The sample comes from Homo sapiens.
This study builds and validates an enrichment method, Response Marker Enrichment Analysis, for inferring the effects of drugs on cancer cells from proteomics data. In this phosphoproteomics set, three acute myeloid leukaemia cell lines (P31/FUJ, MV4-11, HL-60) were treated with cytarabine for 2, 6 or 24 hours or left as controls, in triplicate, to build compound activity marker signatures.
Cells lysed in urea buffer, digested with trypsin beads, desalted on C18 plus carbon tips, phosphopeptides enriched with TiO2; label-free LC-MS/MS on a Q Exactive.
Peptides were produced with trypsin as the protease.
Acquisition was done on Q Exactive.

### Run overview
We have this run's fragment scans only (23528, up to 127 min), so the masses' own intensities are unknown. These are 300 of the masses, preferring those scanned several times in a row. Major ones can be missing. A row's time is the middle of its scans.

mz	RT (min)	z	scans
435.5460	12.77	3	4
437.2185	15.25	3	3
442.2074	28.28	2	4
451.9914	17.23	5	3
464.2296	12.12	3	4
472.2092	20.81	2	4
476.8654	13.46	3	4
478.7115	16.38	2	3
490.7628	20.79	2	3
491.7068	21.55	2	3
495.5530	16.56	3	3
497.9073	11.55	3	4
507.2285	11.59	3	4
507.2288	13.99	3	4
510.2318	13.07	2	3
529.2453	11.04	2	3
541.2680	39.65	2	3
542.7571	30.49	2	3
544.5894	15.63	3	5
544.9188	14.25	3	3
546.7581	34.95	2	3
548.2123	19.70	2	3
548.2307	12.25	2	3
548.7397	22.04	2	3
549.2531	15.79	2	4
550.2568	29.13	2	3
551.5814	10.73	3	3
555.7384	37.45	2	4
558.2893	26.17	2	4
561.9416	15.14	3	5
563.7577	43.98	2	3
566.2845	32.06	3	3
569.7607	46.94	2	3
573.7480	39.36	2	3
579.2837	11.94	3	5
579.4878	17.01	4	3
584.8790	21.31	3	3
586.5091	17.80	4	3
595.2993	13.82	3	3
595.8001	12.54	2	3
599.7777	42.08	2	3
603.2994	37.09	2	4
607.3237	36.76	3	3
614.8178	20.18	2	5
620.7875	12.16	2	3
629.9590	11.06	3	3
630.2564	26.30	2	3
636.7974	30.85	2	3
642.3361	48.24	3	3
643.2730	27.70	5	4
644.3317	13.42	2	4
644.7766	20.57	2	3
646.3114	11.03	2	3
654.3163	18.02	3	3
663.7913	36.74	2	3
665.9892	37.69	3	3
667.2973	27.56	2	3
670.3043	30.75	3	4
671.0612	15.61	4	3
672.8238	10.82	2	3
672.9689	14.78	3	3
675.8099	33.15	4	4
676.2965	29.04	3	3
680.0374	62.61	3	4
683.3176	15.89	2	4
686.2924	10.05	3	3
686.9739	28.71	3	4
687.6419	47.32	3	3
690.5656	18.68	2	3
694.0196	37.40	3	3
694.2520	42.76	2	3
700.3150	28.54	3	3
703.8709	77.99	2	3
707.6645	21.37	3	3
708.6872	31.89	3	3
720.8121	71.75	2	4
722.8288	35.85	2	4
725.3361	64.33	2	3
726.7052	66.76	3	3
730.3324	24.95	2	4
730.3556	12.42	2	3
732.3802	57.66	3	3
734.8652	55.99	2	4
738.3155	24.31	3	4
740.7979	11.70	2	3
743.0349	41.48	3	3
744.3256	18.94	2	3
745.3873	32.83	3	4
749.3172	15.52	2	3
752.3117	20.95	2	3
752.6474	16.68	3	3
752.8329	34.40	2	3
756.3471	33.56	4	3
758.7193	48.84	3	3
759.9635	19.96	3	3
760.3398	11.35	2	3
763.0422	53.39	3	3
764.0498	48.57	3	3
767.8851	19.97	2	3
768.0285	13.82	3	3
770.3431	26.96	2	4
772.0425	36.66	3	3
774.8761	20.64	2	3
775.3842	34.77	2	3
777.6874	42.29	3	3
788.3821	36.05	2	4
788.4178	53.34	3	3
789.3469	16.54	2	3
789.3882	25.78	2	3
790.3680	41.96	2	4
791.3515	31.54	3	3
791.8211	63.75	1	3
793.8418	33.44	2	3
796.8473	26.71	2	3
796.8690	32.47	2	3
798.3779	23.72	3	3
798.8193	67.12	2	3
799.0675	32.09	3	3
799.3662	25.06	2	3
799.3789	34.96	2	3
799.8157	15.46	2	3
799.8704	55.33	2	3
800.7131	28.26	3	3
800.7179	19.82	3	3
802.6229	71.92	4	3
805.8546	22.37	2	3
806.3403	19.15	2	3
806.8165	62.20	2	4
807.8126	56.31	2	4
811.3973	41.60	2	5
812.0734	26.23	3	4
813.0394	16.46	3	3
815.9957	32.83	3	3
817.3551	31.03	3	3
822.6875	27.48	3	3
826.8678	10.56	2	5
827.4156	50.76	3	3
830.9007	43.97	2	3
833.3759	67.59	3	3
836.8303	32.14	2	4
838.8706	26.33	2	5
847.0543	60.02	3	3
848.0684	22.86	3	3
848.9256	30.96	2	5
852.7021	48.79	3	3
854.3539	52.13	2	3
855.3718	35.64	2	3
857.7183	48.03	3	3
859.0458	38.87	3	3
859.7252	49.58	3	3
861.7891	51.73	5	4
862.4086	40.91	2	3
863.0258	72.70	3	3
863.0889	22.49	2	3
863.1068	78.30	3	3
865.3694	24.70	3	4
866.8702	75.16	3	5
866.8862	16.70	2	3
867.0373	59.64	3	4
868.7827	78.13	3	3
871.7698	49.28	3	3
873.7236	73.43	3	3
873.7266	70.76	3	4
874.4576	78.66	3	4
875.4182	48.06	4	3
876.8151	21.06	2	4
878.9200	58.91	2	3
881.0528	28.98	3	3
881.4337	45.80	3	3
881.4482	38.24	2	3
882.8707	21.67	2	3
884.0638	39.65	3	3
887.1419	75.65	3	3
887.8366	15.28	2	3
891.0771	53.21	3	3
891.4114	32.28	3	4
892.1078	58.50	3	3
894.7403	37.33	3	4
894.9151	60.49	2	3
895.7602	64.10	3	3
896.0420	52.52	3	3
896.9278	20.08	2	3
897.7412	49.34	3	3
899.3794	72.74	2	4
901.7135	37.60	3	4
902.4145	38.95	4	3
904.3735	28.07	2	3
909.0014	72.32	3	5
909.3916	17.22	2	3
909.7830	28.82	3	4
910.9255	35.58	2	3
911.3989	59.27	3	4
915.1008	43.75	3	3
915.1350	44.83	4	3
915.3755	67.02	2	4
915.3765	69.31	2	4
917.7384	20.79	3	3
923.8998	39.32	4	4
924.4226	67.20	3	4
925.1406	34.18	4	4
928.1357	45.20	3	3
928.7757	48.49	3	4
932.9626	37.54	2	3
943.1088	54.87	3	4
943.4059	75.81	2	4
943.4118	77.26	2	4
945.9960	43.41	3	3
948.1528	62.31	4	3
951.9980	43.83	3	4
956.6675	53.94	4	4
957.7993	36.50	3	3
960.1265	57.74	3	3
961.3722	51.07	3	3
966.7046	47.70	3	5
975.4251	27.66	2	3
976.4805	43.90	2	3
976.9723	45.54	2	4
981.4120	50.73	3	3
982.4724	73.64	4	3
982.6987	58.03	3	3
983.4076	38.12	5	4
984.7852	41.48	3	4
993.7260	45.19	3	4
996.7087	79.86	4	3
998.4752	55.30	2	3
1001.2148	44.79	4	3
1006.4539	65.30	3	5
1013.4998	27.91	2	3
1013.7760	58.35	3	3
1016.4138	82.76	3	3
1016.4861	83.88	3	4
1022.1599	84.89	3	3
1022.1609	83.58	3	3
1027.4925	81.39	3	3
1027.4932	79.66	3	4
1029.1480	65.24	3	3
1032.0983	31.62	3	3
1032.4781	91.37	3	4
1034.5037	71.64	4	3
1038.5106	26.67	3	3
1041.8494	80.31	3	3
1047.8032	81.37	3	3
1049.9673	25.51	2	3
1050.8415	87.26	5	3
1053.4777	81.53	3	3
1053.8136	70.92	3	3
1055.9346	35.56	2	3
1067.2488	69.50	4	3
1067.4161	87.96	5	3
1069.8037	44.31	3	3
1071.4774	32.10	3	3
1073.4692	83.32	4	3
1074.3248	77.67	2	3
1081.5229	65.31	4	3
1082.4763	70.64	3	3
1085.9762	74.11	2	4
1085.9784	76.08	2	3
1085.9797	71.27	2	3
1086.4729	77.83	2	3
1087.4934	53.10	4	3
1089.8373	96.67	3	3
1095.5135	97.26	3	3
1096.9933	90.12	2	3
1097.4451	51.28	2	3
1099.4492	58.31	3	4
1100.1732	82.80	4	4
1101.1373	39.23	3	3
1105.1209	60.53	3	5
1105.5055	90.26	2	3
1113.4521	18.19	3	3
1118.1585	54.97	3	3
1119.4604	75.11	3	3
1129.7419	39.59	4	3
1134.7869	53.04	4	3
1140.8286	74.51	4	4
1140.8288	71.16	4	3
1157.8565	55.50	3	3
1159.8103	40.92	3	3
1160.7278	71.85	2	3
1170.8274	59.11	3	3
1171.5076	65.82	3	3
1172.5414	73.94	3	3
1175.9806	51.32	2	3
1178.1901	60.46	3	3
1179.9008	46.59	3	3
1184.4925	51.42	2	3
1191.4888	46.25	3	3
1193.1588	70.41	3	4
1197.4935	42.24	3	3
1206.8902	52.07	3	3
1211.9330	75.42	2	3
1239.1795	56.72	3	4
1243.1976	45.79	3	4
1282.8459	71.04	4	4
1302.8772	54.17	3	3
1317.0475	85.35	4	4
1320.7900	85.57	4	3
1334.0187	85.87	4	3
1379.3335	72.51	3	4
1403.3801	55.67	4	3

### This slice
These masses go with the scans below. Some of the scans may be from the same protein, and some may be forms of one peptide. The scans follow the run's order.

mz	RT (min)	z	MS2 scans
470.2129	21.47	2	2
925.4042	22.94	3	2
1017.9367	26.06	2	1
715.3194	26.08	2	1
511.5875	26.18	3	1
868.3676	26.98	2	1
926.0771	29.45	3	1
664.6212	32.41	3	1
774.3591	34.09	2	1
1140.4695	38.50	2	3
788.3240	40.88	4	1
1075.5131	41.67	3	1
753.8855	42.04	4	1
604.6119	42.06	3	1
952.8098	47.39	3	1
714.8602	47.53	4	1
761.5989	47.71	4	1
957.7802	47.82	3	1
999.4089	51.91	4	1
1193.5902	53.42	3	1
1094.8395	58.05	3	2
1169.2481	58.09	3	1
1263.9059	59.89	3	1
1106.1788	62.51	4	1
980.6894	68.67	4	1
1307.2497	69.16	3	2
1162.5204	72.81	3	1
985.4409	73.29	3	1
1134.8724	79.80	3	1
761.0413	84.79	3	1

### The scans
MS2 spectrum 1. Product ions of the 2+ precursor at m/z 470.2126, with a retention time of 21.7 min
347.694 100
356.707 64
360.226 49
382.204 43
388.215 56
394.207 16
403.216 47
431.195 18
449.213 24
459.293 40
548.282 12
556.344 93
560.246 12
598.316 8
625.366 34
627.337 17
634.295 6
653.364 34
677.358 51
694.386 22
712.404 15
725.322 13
What each peak is: 360.226 = y3+ +NVK | 459.293 = y4+ +V | 556.344 = y5+ +P | 625.366 = y6-H3PO4+ | 712.404 = y7-H3PO4+ | 356.707 = y7-H3PO4++
Plausible peptides: {"(ac)-SSS(ph)PVNVK": 0.90}
From: Heterogeneous nuclear ribonucleoprotein U (HNRNPU, Q00839)

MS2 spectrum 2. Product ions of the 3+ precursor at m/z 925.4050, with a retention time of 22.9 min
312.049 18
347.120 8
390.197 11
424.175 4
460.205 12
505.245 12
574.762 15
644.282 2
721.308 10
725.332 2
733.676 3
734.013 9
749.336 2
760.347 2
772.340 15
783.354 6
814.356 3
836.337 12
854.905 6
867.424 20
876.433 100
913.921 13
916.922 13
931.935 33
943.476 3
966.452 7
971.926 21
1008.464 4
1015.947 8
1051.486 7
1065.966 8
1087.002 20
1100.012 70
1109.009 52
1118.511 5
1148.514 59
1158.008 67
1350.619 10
What each peak is: 505.245 = y4+ | 721.308 = y6+ +TD | 836.337 = y7+ +D | 1148.514 = y10+ +PSK | 574.762 = y10++ | 1350.619 = y12+ +TT | 783.354 = y14++ +SQ | 931.935 = y17++ +PSL | 1065.966 = y19++ +TS(ph) | 1158.008 = y21++ +PS | 460.205 = b5+ | 644.282 = b7+ +PS | 966.452 = y18-H3PO4++ | 1109.009 = y21-H3PO4++ | 814.356 = b9-H3PO4+ | 347.120 = internal SSGD
Plausible peptides: {"LSSGDPSTS(ph)PSLSQTTPSKDTDDQSR": 0.80, "LSSGDPSTSPS(ph)LSQTTPSKDTDDQSR": 0.10, "another sequence or form": 0.10}
From: Protein phosphatase EYA3 (EYA3, Q99504)

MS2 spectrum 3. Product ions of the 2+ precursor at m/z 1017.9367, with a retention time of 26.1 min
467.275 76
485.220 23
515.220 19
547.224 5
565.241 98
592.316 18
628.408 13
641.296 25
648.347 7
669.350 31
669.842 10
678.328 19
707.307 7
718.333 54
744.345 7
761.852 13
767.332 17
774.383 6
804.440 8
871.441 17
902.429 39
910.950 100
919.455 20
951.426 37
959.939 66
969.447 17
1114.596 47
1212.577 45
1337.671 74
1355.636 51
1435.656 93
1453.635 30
What each peak is: 565.241 = y5+ | 678.328 = y6+ +L | 902.429 = y8+ +SH | 1212.577 = y11+ +PVN | 767.332 = y14++ +PGS(ph) | 547.224 = y5-H2O+ | 804.440 = y8-H3PO4+ | 1114.596 = y11-H3PO4+ | 641.296 = y12-H3PO4++ | 1435.656 = y14-H3PO4+ | 718.333 = y14-H3PO4++ | 761.852 = y15-H3PO4++ | 1453.635 = b14-NH3+ | 648.347 = internal PVNSHL
Plausible peptides: {"QNTASPGS(ph)PVNSHLPGS(ph)PK": 0.90}
From: PH and SEC7 domain-containing protein 4 (PSD4, Q8NDX1)

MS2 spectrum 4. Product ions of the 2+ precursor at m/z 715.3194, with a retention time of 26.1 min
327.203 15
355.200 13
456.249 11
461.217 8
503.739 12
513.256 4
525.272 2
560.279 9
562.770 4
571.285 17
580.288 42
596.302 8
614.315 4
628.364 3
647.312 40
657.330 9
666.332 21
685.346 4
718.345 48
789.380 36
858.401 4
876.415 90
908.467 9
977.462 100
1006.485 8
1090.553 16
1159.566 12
What each peak is: 461.217 = y4+ | 560.279 = y5+ +V | 647.312 = y6+ +S | 718.345 = y7+ +A | 789.380 = y8+ +A | 876.415 = y9+ +S | 977.462 = y10+ +T | 1090.553 = y11+ +L | 858.401 = y9-H2O+ | 1159.566 = y12-H3PO4+ | 580.288 = y12-H3PO4++ | 355.200 = b4-H3PO4+ | 456.249 = b5-H3PO4+ | 614.315 = b7-H3PO4+ | 685.346 = b8-H3PO4+ | 666.332 = parent-H3PO4++
Plausible peptides: {"TAS(ph)LTSAASVDGNR": 0.95}
From: Protein NDRG2 (NDRG2, Q9UN36)

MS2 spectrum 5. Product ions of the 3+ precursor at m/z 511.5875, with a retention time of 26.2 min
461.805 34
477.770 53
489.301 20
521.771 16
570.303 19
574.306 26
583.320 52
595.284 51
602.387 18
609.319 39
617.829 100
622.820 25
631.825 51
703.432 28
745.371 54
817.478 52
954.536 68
What each peak is: 489.301 = y4+ | 602.387 = y5+ +L | 703.432 = y6+ +T | 817.478 = y7+ +N | 954.536 = y8+ +H | 477.770 = y8++ | 583.320 = y10++ +PN | 617.829 = y11-H3PO4++
Plausible peptides: {"SLS(ph)PNHNTLQTLK": 0.98}
From: E3 ubiquitin-protein ligase MYCBP2 (MYCBP2, O75592)

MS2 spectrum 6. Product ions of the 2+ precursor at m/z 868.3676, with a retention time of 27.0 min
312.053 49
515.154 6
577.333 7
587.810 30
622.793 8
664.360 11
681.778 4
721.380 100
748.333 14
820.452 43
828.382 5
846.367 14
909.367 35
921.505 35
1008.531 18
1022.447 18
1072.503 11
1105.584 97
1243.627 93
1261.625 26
What each peak is: 577.333 = y5+ | 664.360 = y6+ +S | 721.380 = y7+ +G | 820.452 = y8+ +V | 921.505 = y9+ +T | 1008.531 = y10+ +S | 1105.584 = y11+ +P | 587.810 = y12-H3PO4++ | 1261.625 = y13-H3PO4+
Plausible peptides: {"ESC(cam)SS(ph)PSTVGSSLTTR": 0.95}
From: BRCA2-interacting transcriptional repressor EMSY (EMSY, Q7Z589)

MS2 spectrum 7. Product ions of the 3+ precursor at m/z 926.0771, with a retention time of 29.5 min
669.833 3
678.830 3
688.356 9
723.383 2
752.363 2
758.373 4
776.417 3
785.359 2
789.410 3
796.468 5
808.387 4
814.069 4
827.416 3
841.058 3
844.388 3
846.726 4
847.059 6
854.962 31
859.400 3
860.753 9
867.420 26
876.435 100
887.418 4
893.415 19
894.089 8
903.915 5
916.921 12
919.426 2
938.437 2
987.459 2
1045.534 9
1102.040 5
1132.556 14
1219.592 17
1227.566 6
What each peak is: 688.356 = y6+ | 789.410 = y7+ +T | 1045.534 = y10+ +GAQ | 1132.556 = y11+ +S | 1219.592 = y12+ +S | 678.830 = y13++ +H | 1102.040 = y22++ | 846.726 = y25+++ +PAS(ph) | 669.833 = y13-H2O++ | 893.415 = parent-H3PO4+++ | 847.059 = y25+++ M+1
Plausible peptides: {"S(ph)APAS(ph)PNHAGVLSAHSSGAQTPESLSR": 0.65, "SAPAS(ph)PNHAGVLS(ph)AHSSGAQTPESLSR": 0.15, "S(ph)APASPNHAGVLS(ph)AHSSGAQTPESLSR": 0.10}
From: Forkhead box protein K2 (FOXK2, Q01167)

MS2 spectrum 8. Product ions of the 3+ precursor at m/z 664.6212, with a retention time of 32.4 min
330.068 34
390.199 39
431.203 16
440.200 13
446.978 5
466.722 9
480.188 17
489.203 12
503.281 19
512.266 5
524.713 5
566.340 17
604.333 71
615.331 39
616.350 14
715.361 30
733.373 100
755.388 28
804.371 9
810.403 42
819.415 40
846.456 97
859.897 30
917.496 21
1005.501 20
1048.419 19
What each peak is: 390.199 = y4+ | 503.281 = y5+ +L | 604.333 = y6+ +T | 733.373 = y7+ +E | 846.456 = y8+ +L | 917.496 = y9+ +A | 715.361 = y7-H2O+ | 804.371 = y15-H3PO4++ | 1048.419 = b10-H3PO4+ | 524.713 = b10-H3PO4++
Plausible peptides: {"ASQS(ph)RPNS(ph)SALETLGGEK": 0.35, "AS(ph)QSRPNS(ph)SALETLGGEK": 0.20, "ASQS(ph)RPNSS(ph)ALETLGGEK": 0.10, "AS(ph)QS(ph)RPNSSALETLGGEK": 0.10, "another sequence or form": 0.25}
From: Serine/threonine-protein kinase 10 (STK10, O94804), if the peptide is right

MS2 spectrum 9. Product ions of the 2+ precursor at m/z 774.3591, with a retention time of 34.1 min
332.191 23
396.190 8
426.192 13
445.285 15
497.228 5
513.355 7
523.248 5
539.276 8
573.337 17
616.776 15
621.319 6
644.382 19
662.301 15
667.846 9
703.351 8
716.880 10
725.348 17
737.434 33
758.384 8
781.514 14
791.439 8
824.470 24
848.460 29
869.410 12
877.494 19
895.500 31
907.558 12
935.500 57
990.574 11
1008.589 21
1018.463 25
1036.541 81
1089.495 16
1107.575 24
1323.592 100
What each peak is: 332.191 = y3+ +GQK | 445.285 = y4+ +I | 573.337 = y6+ +GA | 644.382 = y7+ +A | 791.439 = y8+ +F | 848.460 = y9+ +G | 935.500 = y10+ +S | 1036.541 = y11+ +T | 1107.575 = y12+ +A
Plausible peptides: {"ATS(ph)TATSGFAGAIGQK": 0.50, "AT(ph)STATSGFAGAIGQK": 0.40, "ATST(ph)ATSGFAGAIGQK": 0.10}
From: Peroxisomal multifunctional enzyme type 2 (HSD17B4, P51659)

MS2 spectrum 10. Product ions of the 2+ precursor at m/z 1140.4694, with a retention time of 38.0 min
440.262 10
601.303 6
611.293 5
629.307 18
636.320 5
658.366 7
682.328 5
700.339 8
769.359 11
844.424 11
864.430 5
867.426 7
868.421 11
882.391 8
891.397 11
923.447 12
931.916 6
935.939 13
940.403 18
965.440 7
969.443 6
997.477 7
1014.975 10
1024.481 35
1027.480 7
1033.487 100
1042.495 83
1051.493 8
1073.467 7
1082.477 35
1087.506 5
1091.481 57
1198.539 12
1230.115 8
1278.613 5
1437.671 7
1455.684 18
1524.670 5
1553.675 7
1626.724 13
What each peak is: 440.262 = y4+ | 658.366 = y6+ +AF | 844.424 = y8+ +GE | 629.307 = b6+ | 700.339 = b7+ +A | 1087.506 = y11-H3PO4+ | 1553.675 = y15-H3PO4+ | 611.293 = b6-H2O+ | 682.328 = b7-H2O+ | 769.359 = b8-H3PO4+ | 868.421 = b9-H3PO4+ | 997.477 = b10-H3PO4+ | 940.403 = b18-H3PO4++ | 1091.481 = parent-H3PO4++
Plausible peptides: {"HTFSGVAS(ph)VESSS(ph)GEAFHVGK": 0.30, "HTFSGVAS(ph)VES(ph)SSGEAFHVGK": 0.30, "HTFSGVAS(ph)VESS(ph)SGEAFHVGK": 0.25, "another sequence or form": 0.15}
From: Alpha-2-HS-glycoprotein (AHSG, P12763, Bos taurus), a common contaminant

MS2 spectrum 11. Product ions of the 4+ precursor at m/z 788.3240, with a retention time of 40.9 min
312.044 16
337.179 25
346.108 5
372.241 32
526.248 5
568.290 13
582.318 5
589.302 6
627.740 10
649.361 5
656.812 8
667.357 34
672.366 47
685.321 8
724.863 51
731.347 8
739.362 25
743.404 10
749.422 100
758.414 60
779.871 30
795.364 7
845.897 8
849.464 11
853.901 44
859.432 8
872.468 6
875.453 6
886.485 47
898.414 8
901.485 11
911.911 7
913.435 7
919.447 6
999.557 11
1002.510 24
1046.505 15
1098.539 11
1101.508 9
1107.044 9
What each peak is: 749.422 = y7+ | 886.485 = y8+ +H | 999.557 = y9+ +L | 667.357 = y12++ +GNY | 724.863 = y13++ +D | 853.901 = y15++ +EE
Plausible peptides: {"KSGVS(ph)SDNEDDDDEEDGNYLHPSLFASK": 0.20, "KS(ph)GVSSDNEDDDDEEDGNYLHPSLFASK": 0.20, "KSGVSS(ph)DNEDDDDEEDGNYLHPSLFASK": 0.20, "another sequence or form": 0.40}
From: Splicing factor, suppressor of white-apricot homolog (SFSWAP, Q12872), if the peptide is right

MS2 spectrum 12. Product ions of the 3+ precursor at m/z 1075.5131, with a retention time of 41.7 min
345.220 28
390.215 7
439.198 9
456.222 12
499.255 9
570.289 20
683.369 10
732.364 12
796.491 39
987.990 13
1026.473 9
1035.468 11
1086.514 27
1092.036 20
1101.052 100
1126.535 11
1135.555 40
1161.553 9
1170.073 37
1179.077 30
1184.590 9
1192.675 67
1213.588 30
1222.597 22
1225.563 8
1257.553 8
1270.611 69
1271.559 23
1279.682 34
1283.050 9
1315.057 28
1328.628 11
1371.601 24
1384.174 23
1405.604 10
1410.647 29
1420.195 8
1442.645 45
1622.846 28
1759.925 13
What each peak is: 796.491 = y7+ | 1192.675 = y12+ | 1279.682 = y13+ +S | 1622.846 = y17+ | 1759.925 = y18+ +H | 987.990 = y20++ +SQ | 1101.052 = y22++ +PE | 1271.559 = y25++ +SSS(ph) | 570.289 = b7+ | 683.369 = b8+ +L | 1092.036 = y22-H2O++ | 1135.555 = y23-H3PO4++ | 1179.077 = y24-H3PO4++ | 1222.597 = y25-H3PO4++ | 439.198 = b6-H2O+
Plausible peptides: {"GAAAADLLSSS(ph)PESQHGGTQSPGGGQPLLQPTK": 0.85, "another sequence or form": 0.15}
From: Tyrosine-protein phosphatase non-receptor type 23 (PTPN23, Q9H3S7)

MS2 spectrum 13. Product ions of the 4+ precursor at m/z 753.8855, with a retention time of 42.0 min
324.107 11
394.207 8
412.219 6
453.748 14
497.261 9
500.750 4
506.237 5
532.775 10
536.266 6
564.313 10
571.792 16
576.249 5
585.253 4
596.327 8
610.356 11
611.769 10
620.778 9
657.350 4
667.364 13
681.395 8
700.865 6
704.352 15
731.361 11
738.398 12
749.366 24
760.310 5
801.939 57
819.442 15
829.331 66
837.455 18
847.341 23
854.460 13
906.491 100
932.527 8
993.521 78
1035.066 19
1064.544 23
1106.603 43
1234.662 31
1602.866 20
What each peak is: 596.327 = y6+ | 667.364 = y7+ +A | 738.398 = y8+ +A | 906.491 = y10+ +PA | 453.748 = y10++ | 993.521 = y11+ +S | 497.261 = y11++ | 1106.603 = y12+ +L | 1234.662 = y13+ +Q | 412.219 = y13+++ | 1602.866 = y17+ | 801.939 = y17++ | 837.455 = y18++ +A | 1035.066 = y23++ | 324.107 = b2+ +RS(ph) | 760.310 = b8+ | 847.341 = b9+ +S | 585.253 = b13++ | 620.778 = b14++ +A | 749.366 = b9-H3PO4+ | 829.331 = b9-H2O+ | 500.750 = b12-H3PO4++ | 536.266 = b13-H3PO4++ | 576.249 = b13-H2O++ | 571.792 = b14-H3PO4++ | 611.769 = b14-H2O++ | 394.207 = internal PPGAA | 610.356 = internal PSALQL
Plausible peptides: {"RS(ph)PPGAGGSPPGAAVAPSALQLSPAAAAAAAHR": 0.98}
From: Iroquois-class homeodomain protein IRX-3 (IRX3, P78415)

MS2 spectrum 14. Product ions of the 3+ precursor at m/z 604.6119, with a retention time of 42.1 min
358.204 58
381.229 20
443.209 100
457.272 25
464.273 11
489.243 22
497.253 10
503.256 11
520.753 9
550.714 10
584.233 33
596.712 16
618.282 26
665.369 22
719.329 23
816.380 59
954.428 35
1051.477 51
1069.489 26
What each peak is: 489.243 = y4+ | 618.282 = y5+ +E | 719.329 = y6+ +T | 816.380 = y7+ +P | 584.233 = y10++ +PSS(ph) | 443.209 = y8-H3PO4++ | 1069.489 = y10-H3PO4+
Plausible peptides: {"STPFIVPSS(ph)PTEQEGR": 0.80, "STPFIVPS(ph)SPTEQEGR": 0.10}
From: TP53-binding protein 1 (TP53BP1, Q12888)

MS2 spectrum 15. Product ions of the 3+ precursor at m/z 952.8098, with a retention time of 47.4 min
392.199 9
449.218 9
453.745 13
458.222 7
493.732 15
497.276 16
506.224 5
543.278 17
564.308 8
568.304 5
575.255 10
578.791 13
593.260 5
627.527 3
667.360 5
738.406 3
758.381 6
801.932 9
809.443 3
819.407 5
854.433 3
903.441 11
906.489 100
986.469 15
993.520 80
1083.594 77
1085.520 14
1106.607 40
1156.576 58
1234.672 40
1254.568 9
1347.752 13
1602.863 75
Compared with scan 13, this peptide measures about 156.11 Da lighter. Shared peaks include scan 13's y8+, y10+, y10++, y11+, y12+, y13+, y17+ and y17++.
What each peak is: 667.360 = y7+ | 738.406 = y8+ +A | 809.443 = y9+ +A | 906.489 = y10+ +P | 453.745 = y10++ | 993.520 = y11+ +S | 1106.607 = y12+ +L | 1234.672 = y13+ +Q | 1347.752 = y14+ +L | 1602.863 = y17+ +PSA | 801.932 = y17++ | 1083.594 = y24++ | 1254.568 = b15+ | 392.199 = b5-H3PO4+ | 449.218 = b6-H3PO4+ | 593.260 = b8-H3PO4+ | 986.469 = b13-H3PO4+ | 1085.520 = b14-H3PO4+ | 1156.576 = b15-H3PO4+
Plausible peptides: {"S(ph)PPGAGGSPPGAAVAPSALQLSPAAAAAAAHR": 0.70, "SPPGAGGS(ph)PPGAAVAPSALQLSPAAAAAAAHR": 0.15}
From: Iroquois-class homeodomain protein IRX-3 (IRX3, P78415)

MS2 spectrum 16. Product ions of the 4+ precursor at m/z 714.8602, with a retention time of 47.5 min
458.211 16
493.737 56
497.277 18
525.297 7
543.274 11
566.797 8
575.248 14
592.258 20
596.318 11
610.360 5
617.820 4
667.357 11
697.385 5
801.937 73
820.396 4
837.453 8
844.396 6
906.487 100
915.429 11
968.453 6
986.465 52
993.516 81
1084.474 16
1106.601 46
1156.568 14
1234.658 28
Compared with scan 13, this peptide measures about 156.10 Da lighter. Recurring here: scan 13's y6+, y7+, y10+, y11+, y12+, y13+, y17++ and y18++.
What each peak is: 596.318 = y6+ | 667.357 = y7+ +A | 906.487 = y10+ +PAA | 993.516 = y11+ +S | 1106.601 = y12+ +L | 1234.658 = y13+ +Q | 801.937 = y17++ | 837.453 = y18++ +A | 844.396 = b11-H3PO4+ | 915.429 = b12-H3PO4+ | 986.465 = b13-H3PO4+ | 1156.568 = b15-H3PO4+
Plausible peptides: {"S(ph)PPGAGGSPPGAAVAPSALQLSPAAAAAAAHR": 0.70, "SPPGAGGS(ph)PPGAAVAPSALQLSPAAAAAAAHR": 0.20}
From: Iroquois-class homeodomain protein IRX-3 (IRX3, P78415)

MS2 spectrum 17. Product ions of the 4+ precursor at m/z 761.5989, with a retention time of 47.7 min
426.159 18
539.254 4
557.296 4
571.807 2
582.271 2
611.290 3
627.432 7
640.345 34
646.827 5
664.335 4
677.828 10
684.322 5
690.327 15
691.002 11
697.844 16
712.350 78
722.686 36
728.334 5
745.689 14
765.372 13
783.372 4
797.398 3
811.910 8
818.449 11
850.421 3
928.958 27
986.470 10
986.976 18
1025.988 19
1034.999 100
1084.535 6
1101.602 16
What each peak is: 571.807 = y9++ | 640.345 = y10++ +H | 697.844 = y11++ +D | 811.910 = y13++ +LD | 928.958 = y15++ +SF | 986.470 = y16++ +D | 1034.999 = y17++ +P | 690.327 = y17+++ | 722.686 = y18+++ +P | 426.159 = b3+ +DFY | 539.254 = b4+ +L | 1025.988 = y17-H2O++ | 986.976 = y16++ M+1
Plausible peptides: {"DFYLATS(ph)PPDSFLDDHHLTRPHPER": 0.75, "DFYLAT(ph)SPPDSFLDDHHLTRPHPER": 0.15}
From: 5'-AMP-activated protein kinase catalytic subunit alpha-1 (PRKAA1, Q13131)

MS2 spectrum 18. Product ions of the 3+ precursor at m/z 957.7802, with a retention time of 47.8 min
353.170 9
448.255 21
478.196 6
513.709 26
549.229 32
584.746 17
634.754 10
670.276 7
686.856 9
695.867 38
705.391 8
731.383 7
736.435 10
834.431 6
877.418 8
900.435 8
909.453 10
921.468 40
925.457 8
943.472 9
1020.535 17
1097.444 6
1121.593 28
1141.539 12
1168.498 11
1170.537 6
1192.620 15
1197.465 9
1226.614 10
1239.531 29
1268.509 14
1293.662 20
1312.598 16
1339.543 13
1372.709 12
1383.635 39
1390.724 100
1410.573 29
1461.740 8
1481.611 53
What each peak is: none
Plausible peptides: no reliable match

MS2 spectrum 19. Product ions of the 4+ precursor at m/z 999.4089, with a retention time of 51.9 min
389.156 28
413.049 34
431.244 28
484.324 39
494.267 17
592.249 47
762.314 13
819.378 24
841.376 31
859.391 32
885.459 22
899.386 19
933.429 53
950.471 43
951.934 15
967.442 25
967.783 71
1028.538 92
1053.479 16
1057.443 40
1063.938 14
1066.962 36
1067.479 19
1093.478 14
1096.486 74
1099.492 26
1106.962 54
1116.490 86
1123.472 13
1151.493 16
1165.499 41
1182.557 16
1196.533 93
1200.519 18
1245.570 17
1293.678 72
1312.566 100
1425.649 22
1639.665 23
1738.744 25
What each peak is: 431.244 = y3+ +HFK | 819.378 = y6+ +C(cam)DL | 933.429 = y7+ +N | 1096.486 = y8+ +Y | 1312.566 = y10+ +DT | 1425.649 = y11+ +L | 592.249 = b5+ | 494.267 = b5-H3PO4+ | 1057.443 = b18-H3PO4++ | 1106.962 = b19-H3PO4++
Plausible peptides: {"AKS(ph)PQPPVEEEDEHFDDT(ph)VVC(cam)LDTYNC(cam)DLHFK": 0.90}
From: Heterogeneous nuclear ribonucleoprotein U (HNRNPU, Q00839)

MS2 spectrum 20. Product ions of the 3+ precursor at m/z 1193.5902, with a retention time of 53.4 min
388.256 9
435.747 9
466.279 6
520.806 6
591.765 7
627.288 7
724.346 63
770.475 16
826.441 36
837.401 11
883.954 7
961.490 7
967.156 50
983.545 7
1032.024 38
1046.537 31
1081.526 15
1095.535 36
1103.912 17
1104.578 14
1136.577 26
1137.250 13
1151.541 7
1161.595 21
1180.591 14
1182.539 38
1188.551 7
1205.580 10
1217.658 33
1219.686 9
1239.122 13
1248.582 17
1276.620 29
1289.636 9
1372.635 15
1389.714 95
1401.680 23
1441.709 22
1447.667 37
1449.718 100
What each peak is: 388.256 = y4+ | 770.475 = y8+ | 1081.526 = y11+ +SGS(ph) | 1180.591 = y12+ +V | 1095.535 = y21++ | 1205.580 = b11+ | 1276.620 = b12+ +A | 1389.714 = b13+ +I | 983.545 = y11-H3PO4+ | 1219.686 = y13-H3PO4+ | 1046.537 = y21-H3PO4++ | 1188.551 = b11-NH3+
Plausible peptides: {"GDPQQQSITHIAIPQEAYNAVHVSGS(ph)PTALAAVK": 0.50, "GDPQQQSITHIAIPQEAYNAVHVS(ph)GSPTALAAVK": 0.10, "another sequence or form": 0.40}
From: Transcriptional regulator QRICH1 (QRICH1, Q2TAL8), if the peptide is right

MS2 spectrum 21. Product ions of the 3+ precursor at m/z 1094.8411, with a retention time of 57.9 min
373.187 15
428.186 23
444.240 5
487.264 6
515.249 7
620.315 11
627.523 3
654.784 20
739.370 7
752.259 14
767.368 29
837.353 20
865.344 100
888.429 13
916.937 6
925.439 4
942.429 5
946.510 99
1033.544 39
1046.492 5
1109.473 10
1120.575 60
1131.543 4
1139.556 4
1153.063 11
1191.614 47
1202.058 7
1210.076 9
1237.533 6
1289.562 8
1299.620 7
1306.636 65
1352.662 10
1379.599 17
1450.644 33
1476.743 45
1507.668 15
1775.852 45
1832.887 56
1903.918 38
What each peak is: 946.510 = y9+ | 1033.544 = y10+ +S | 1120.575 = y11+ +S | 1191.614 = y12+ +A | 1306.636 = y13+ +D | 1476.743 = y15+ +GL | 1775.852 = y18+ +PSD | 888.429 = y18++ | 1832.887 = y19+ +G | 916.937 = y19++ | 1903.918 = y20+ +A | 752.259 = b6+ | 865.344 = b7+ +I | 1109.473 = b9+ +PF | 1237.533 = b10+ +Q | 654.784 = b11++ +A | 1379.599 = b12+ +A | 1450.644 = b13+ +A | 1507.668 = b14+ +G | 428.186 = b4-H3PO4+ | 767.368 = b7-H3PO4+ | 1139.556 = b10-H3PO4+ | 1352.662 = b13-H3PO4+ | 837.353 = a7+ | 373.187 = internal PFQ
Plausible peptides: {"RSDS(ph)PEIPFQAAAGPSDGLDASSPGNSFVGLR": 0.70, "RS(ph)DSPEIPFQAAAGPSDGLDASSPGNSFVGLR": 0.15}
From: TP53-binding protein 1 (TP53BP1, Q12888)

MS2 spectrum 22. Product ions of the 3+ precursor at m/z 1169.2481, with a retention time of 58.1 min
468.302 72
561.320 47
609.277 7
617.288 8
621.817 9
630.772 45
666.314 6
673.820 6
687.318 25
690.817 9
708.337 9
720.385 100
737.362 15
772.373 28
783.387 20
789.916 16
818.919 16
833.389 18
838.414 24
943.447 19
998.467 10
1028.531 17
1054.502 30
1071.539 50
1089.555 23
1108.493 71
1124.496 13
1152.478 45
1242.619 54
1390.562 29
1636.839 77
What each peak is: 833.389 = y7+ | 1242.619 = y11+ | 621.817 = y11++ | 1636.839 = y15+ | 818.919 = y15++ | 943.447 = y8-H2O+
Plausible peptides: {"GSVPS(ph)PSPRPQALDATQVPSPLPLAQPST(ph)PPVR selected as M+1": 0.25, "GSVPSPS(ph)PRPQALDATQVPSPLPLAQPST(ph)PPVR selected as M+1": 0.10, "GSVPS(ph)PSPRPQALDATQVPSPLPLAQPS(ph)TPPVR selected as M+1": 0.10, "GS(ph)VPSPSPRPQALDATQVPSPLPLAQPST(ph)PPVR selected as M+1": 0.05, "another sequence or form": 0.50}
From: Mediator of RNA polymerase II transcription subunit 26 (MED26, O95402), if the peptide is right

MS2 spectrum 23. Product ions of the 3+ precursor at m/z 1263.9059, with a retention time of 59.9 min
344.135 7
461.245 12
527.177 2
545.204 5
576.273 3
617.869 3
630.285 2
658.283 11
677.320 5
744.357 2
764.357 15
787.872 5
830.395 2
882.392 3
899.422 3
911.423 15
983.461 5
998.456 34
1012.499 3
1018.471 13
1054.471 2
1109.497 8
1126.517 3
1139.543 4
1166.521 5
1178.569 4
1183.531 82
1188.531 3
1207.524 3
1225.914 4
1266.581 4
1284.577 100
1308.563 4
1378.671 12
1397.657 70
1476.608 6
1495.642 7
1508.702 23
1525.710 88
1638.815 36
What each peak is: 461.245 = y5+ | 576.273 = y6+ +D | 677.320 = y7+ +T | 764.357 = y8+ +S | 911.423 = y9+ +F | 998.456 = y10+ +S | 1126.517 = y11+ +Q | 1183.531 = y12+ +G | 1284.577 = y13+ +T | 1397.657 = y14+ +L | 1525.710 = y15+ +Q | 1638.815 = y16+ +I | 1188.531 = y22++ | 1109.497 = y11-NH3+ | 1166.521 = y12-NH3+ | 1266.581 = y13-H2O+ | 1508.702 = y15-NH3+ | 1139.543 = y22-H3PO4++
Plausible peptides: {"STSTPNVHMVSTTAPMDS(ph)NLIQLTGQSFSTDAAGSR": 0.40, "STST(ph)PNVHMVSTTAPMDSNLIQLTGQSFSTDAAGSR": 0.15, "S(ph)TSTPNVHMVSTTAPMDSNLIQLTGQSFSTDAAGSR": 0.10, "STSTPNVHMVS(ph)TTAPMDSNLIQLTGQSFSTDAAGSR": 0.05, "another sequence or form": 0.30}
From: Serine/threonine-protein kinase A-Raf (ARAF, P10398), if the peptide is right

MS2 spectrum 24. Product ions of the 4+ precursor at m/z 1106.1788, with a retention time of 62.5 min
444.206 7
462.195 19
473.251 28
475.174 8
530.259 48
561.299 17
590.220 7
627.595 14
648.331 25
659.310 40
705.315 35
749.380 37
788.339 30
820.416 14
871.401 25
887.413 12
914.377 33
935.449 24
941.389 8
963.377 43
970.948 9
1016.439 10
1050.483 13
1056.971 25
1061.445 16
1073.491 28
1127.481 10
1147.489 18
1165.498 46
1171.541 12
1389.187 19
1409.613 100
What each peak is: 561.299 = y5+ | 648.331 = y6+ +S | 749.380 = y7+ +T | 820.416 = y8+ +A | 935.449 = y9+ +D | 1165.498 = y11+ +DD | 1409.613 = y13+ +PF | 705.315 = y13++ | 1147.489 = y11-H2O+ | 462.195 = b4-H3PO4+
Plausible peptides: {"TQS(ph)YPTDWSDDESNNPFSSTDANGDSNPFDDDATSGTEVR": 0.15, "TQSYPTDWS(ph)DDESNNPFSSTDANGDSNPFDDDATSGTEVR": 0.10, "TQSYPTDWSDDES(ph)NNPFSSTDANGDSNPFDDDATSGTEVR": 0.05, "T(ph)QSYPTDWSDDESNNPFSSTDANGDSNPFDDDATSGTEVR": 0.05, "another sequence or form": 0.65}
From: Isoform 2 of Protein kinase C and casein kinase substrate in neurons protein 2 (PACSIN2, Q9UNF0-2) (or a close relative), if the peptide is right

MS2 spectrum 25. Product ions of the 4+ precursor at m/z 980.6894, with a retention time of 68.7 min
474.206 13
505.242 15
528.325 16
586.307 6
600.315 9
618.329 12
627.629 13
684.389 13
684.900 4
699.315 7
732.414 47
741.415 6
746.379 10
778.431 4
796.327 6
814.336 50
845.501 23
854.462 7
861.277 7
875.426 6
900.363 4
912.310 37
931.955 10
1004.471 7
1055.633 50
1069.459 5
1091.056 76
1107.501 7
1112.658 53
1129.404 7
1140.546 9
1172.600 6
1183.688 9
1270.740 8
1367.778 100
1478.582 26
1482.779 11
What each peak is: 732.414 = y6+ | 845.501 = y7+ +L | 1055.633 = y9+ +PL | 528.325 = y9++ | 1112.658 = y10+ +G | 1183.688 = y11+ +A | 1270.740 = y12+ +S | 1367.778 = y13+ +P | 684.389 = y13++ | 1482.779 = y14+ +D | 854.462 = y16++ +PQ | 505.242 = b4+ | 618.329 = b5+ +I | 746.379 = b6+ +Q | 875.426 = b7+ +E | 1004.471 = b8+ +E | 1478.582 = b12+ | 1091.056 = y21-H3PO4++ | 1172.600 = y22-H3PO4++ | 600.315 = b5-H2O+
Plausible peptides: {"TFQQIQEEEDDDYPGSYS(ph)PQDPSAGPLLTEELIK": 0.65, "TFQQIQEEEDDDYPGS(ph)YSPQDPSAGPLLTEELIK": 0.20, "another sequence or form": 0.15}
From: Regulation of nuclear pre-mRNA domain-containing protein 1B (RPRD1B, Q9NQG5)

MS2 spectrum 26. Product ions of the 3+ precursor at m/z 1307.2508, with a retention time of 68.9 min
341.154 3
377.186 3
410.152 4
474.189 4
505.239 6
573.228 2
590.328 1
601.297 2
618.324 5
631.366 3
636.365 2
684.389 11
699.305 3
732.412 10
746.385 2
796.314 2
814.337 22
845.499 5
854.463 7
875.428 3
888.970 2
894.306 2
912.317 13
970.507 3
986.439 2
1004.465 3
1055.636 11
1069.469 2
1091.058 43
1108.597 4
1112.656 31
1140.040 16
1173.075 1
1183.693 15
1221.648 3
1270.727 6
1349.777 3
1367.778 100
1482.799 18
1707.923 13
What each peak is: 631.366 = y5+ | 732.412 = y6+ +T | 845.499 = y7+ +L | 1055.636 = y9+ +PL | 1112.656 = y10+ +G | 1183.693 = y11+ +A | 1270.727 = y12+ +S | 1367.778 = y13+ +P | 684.389 = y13++ | 1482.799 = y14+ +D | 1707.923 = y16+ +PQ | 854.463 = y16++ | 1140.040 = y21++ | 377.186 = b3+ +TFQ | 505.239 = b4+ +Q | 618.324 = b5+ +I | 746.385 = b6+ +Q | 875.428 = b7+ +E | 1004.465 = b8+ +E | 1349.777 = y13-H2O+ | 888.970 = y17-H3PO4++ | 970.507 = y18-H3PO4++ | 1091.058 = y21-H3PO4++ | 601.297 = b5-NH3+ | 590.328 = a5+
Plausible peptides: {"TFQQIQEEEDDDYPGSYS(ph)PQDPSAGPLLTEELIK": 0.95}
From: Regulation of nuclear pre-mRNA domain-containing protein 1B (RPRD1B, Q9NQG5)

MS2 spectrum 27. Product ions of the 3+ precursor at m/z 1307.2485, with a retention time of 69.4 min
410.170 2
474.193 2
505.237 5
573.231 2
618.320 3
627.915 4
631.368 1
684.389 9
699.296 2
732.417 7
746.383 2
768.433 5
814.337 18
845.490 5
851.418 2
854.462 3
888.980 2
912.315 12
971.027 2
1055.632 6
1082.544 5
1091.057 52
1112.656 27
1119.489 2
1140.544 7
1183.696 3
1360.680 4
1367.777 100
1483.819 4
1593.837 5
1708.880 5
The same precursor as scan 26. Recurring here: scan 26's y6+, y7+, y9+, y10+, y11+, y13+, y13++ and y16++.
What each peak is: 631.368 = y5+ | 732.417 = y6+ +T | 845.490 = y7+ +L | 1055.632 = y9+ +PL | 1112.656 = y10+ +G | 1183.696 = y11+ +A | 1367.777 = y13+ +PS | 684.389 = y13++ | 854.462 = y16++ +PQD | 505.237 = b4+ | 618.320 = b5+ +I | 746.383 = b6+ +Q | 1593.837 = y15-NH3+ | 888.980 = y17-H3PO4++ | 1091.057 = y21-H3PO4++
Plausible peptides: {"TFQQIQEEEDDDYPGSYS(ph)PQDPSAGPLLTEELIK": 0.85, "TFQQIQEEEDDDYPGS(ph)YSPQDPSAGPLLTEELIK": 0.05}
From: Regulation of nuclear pre-mRNA domain-containing protein 1B (RPRD1B, Q9NQG5)

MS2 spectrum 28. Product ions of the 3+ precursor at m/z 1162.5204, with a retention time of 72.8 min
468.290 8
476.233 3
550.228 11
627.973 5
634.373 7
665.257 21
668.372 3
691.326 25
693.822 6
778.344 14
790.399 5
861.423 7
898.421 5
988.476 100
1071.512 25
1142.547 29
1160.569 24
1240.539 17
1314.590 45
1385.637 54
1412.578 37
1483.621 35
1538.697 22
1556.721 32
What each peak is: 550.228 = y4+ | 665.257 = y5+ +D | 778.344 = y6+ +L | 988.476 = y8+ +PL | 1240.539 = y10+ +AT(ph) | 1412.578 = y12+ +GD | 1483.621 = y13+ +A | 468.290 = b4+ | 693.822 = b12++ | 1071.512 = y9-H3PO4+ | 1142.547 = y10-H3PO4+ | 1314.590 = y12-H3PO4+ | 1385.637 = y13-H3PO4+ | 1538.697 = y28-H3PO4++ | 634.373 = b6-H3PO4+ | 898.421 = b8-H2O+ | 1556.721 = b14-H2O+
Plausible peptides: {"LTPRPS(ph)PSPMIESTPMSIAGDAT(ph)PLLDEMDR": 0.60, "LTPRPSPS(ph)PMIESTPMSIAGDAT(ph)PLLDEMDR": 0.20, "LT(ph)PRPSPSPMIESTPMSIAGDAT(ph)PLLDEMDR": 0.05, "another sequence or form": 0.15}
From: Transcription elongation factor SPT6 (SUPT6H, Q7KZ85)

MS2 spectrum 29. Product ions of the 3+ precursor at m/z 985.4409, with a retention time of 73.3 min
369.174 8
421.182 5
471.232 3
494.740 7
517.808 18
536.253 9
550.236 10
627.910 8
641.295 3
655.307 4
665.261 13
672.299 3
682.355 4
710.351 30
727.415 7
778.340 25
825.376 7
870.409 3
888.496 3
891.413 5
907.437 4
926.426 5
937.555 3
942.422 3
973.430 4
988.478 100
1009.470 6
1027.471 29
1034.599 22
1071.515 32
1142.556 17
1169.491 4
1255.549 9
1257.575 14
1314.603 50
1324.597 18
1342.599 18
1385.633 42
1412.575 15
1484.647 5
What each peak is: 421.182 = y3+ +MDR | 550.236 = y4+ +E | 665.261 = y5+ +D | 778.340 = y6+ +L | 891.413 = y7+ +L | 988.478 = y8+ +P | 494.740 = y8++ | 1169.491 = y9+ +T(ph) | 1412.575 = y12+ +GDA | 369.174 = b4+ | 710.351 = b7+ +PMI | 926.426 = b9+ +ES | 1027.471 = b10+ +T | 1071.515 = y9-H3PO4+ | 536.253 = y9-H3PO4++ | 1142.556 = y10-H3PO4+ | 1257.575 = y11-H3PO4+ | 1314.603 = y12-H3PO4+ | 1385.633 = y13-H3PO4+ | 1009.470 = b10-H2O+ | 682.355 = a7+ | 655.307 = internal PSPMIE
Plausible peptides: {"PSPSPMIESTPM(ox)SIAGDAT(ph)PLLDEMDR": 0.99}
From: Transcription elongation factor SPT6 (SUPT6H, Q7KZ85)

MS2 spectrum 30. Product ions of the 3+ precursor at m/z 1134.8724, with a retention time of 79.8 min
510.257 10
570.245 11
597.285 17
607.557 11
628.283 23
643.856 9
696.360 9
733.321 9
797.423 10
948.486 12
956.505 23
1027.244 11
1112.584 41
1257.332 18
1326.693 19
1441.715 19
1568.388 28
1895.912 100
What each peak is: 510.257 = y4+ | 597.285 = y5+ +S | 696.360 = y6+ +V | 956.505 = y8+ +LF | 1112.584 = y10+ +GV | 1326.693 = y12+ +VD | 1441.715 = y13+ +D | 1895.912 = y17+ | 948.486 = y17++
Plausible peptides: {"NTPVS(ph)PGSTFPDVKPDLEDVDGVLFVSFESK": 0.45, "NT(ph)PVSPGSTFPDVKPDLEDVDGVLFVSFESK": 0.20, "NTPVSPGST(ph)FPDVKPDLEDVDGVLFVSFESK": 0.10, "NTPVSPGS(ph)TFPDVKPDLEDVDGVLFVSFESK": 0.10}
From: MAX gene-associated protein (MGA, Q8IWI9)

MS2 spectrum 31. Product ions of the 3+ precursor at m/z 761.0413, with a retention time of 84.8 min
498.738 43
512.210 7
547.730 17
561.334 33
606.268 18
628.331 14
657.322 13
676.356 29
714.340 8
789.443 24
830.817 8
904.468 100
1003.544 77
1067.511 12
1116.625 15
What each peak is: 561.334 = y5+ | 676.356 = y6+ +D | 789.443 = y7+ +L | 904.468 = y8+ +D | 1003.544 = y9+ +V | 1116.625 = y10+ +L | 657.322 = b6-H3PO4+ | 714.340 = b7-H3PO4+ | 1067.511 = b11-H3PO4+
Plausible peptides: {"T(ph)PESFLGPNAALVDLDSLVSR": 0.80, "TPES(ph)FLGPNAALVDLDSLVSR": 0.10}
From: Epsin-1 (EPN1, Q9Y6I3)

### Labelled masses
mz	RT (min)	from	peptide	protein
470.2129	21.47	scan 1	(ac)-SSS(ph)PVNVK	HNRNPU
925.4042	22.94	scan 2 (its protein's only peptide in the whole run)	LSSGDPSTS(ph)PSLSQTTPSKDTDDQSR (site uncertain)	EYA3 (rests on one peptide)
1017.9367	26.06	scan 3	QNTASPGS(ph)PVNSHLPGS(ph)PK	PSD4
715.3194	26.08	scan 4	TAS(ph)LTSAASVDGNR	NDRG2
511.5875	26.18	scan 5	SLS(ph)PNHNTLQTLK	MYCBP2
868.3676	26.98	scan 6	ESC(cam)SS(ph)PSTVGSSLTTR	EMSY
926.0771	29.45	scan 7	S(ph)APAS(ph)PNHAGVLSAHSSGAQTPESLSR (site uncertain)	FOXK2
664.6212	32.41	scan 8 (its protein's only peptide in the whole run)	ASQS(ph)RPNS(ph)SALETLGGEK (only a guess)	STK10, if the peptide is right (rests on one peptide)
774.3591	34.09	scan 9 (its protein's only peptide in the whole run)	ATS(ph)TATSGFAGAIGQK (site uncertain)	HSD17B4 (rests on one peptide)
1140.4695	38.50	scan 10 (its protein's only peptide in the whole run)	HTFSGVAS(ph)VESSS(ph)GEAFHVGK (site uncertain)	AHSG of Bos taurus, a contaminant (rests on one peptide)
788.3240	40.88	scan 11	KSGVS(ph)SDNEDDDDEEDGNYLHPSLFASK (only a guess)	SFSWAP, if the peptide is right
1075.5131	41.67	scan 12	GAAAADLLSSS(ph)PESQHGGTQSPGGGQPLLQPTK	PTPN23
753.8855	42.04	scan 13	RS(ph)PPGAGGSPPGAAVAPSALQLSPAAAAAAAHR	IRX3
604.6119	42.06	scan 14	STPFIVPSS(ph)PTEQEGR (site uncertain)	TP53BP1
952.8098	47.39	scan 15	S(ph)PPGAGGSPPGAAVAPSALQLSPAAAAAAAHR (site uncertain)	IRX3
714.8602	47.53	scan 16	S(ph)PPGAGGSPPGAAVAPSALQLSPAAAAAAAHR (site uncertain)	IRX3
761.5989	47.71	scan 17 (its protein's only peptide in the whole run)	DFYLATS(ph)PPDSFLDDHHLTRPHPER (site uncertain)	PRKAA1 (rests on one peptide)
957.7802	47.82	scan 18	no label	-
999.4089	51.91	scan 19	AKS(ph)PQPPVEEEDEHFDDT(ph)VVC(cam)LDTYNC(cam)DLHFK	HNRNPU
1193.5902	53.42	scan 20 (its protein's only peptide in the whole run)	GDPQQQSITHIAIPQEAYNAVHVSGS(ph)PTALAAVK (uncertain)	QRICH1, if the peptide is right (rests on one peptide)
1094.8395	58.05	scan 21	RSDS(ph)PEIPFQAAAGPSDGLDASSPGNSFVGLR (site uncertain)	TP53BP1
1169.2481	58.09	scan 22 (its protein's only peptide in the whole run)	GSVPS(ph)PSPRPQALDATQVPSPLPLAQPST(ph)PPVR selected as M+1 (only a guess)	MED26, if the peptide is right (rests on one peptide)
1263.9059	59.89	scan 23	STSTPNVHMVSTTAPMDS(ph)NLIQLTGQSFSTDAAGSR (only a guess)	ARAF, if the peptide is right
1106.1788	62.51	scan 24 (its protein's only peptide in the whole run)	TQS(ph)YPTDWSDDESNNPFSSTDANGDSNPFDDDATSGTEVR (only a guess)	PACSIN2 (or a close relative), if the peptide is right (rests on one peptide)
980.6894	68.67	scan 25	TFQQIQEEEDDDYPGSYS(ph)PQDPSAGPLLTEELIK (site uncertain)	RPRD1B
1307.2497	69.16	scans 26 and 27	TFQQIQEEEDDDYPGSYS(ph)PQDPSAGPLLTEELIK	RPRD1B
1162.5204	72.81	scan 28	LTPRPS(ph)PSPMIESTPMSIAGDAT(ph)PLLDEMDR (site uncertain)	SUPT6H
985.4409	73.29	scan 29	PSPSPMIESTPM(ox)SIAGDAT(ph)PLLDEMDR	SUPT6H
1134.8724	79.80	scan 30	NTPVS(ph)PGSTFPDVKPDLEDVDGVLFVSFESK (site uncertain)	MGA
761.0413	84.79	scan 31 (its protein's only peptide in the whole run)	T(ph)PESFLGPNAALVDLDSLVSR (site uncertain)	EPN1 (rests on one peptide)

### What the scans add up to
- Scans 1 and 19: 2 peptides of Heterogeneous nuclear ribonucleoprotein U (HNRNPU, Q00839). These scans cover residues 2-9 and 269-300 of its 825 residues.
- Scans 13, 15 and 16: 2 peptides of Iroquois-class homeodomain protein IRX-3 (IRX3, P78415). These scans cover residues 364-396 of its 501 residues.
- Scans 14 and 21: 2 peptides of TP53-binding protein 1 (TP53BP1, Q12888). These scans cover residues 372-387 and 1459-1490 of its 1972 residues.
- Scans 28 and 29: 2 peptides of Transcription elongation factor SPT6 (SUPT6H, Q7KZ85). These scans cover residues 1696-1726 of its 1726 residues.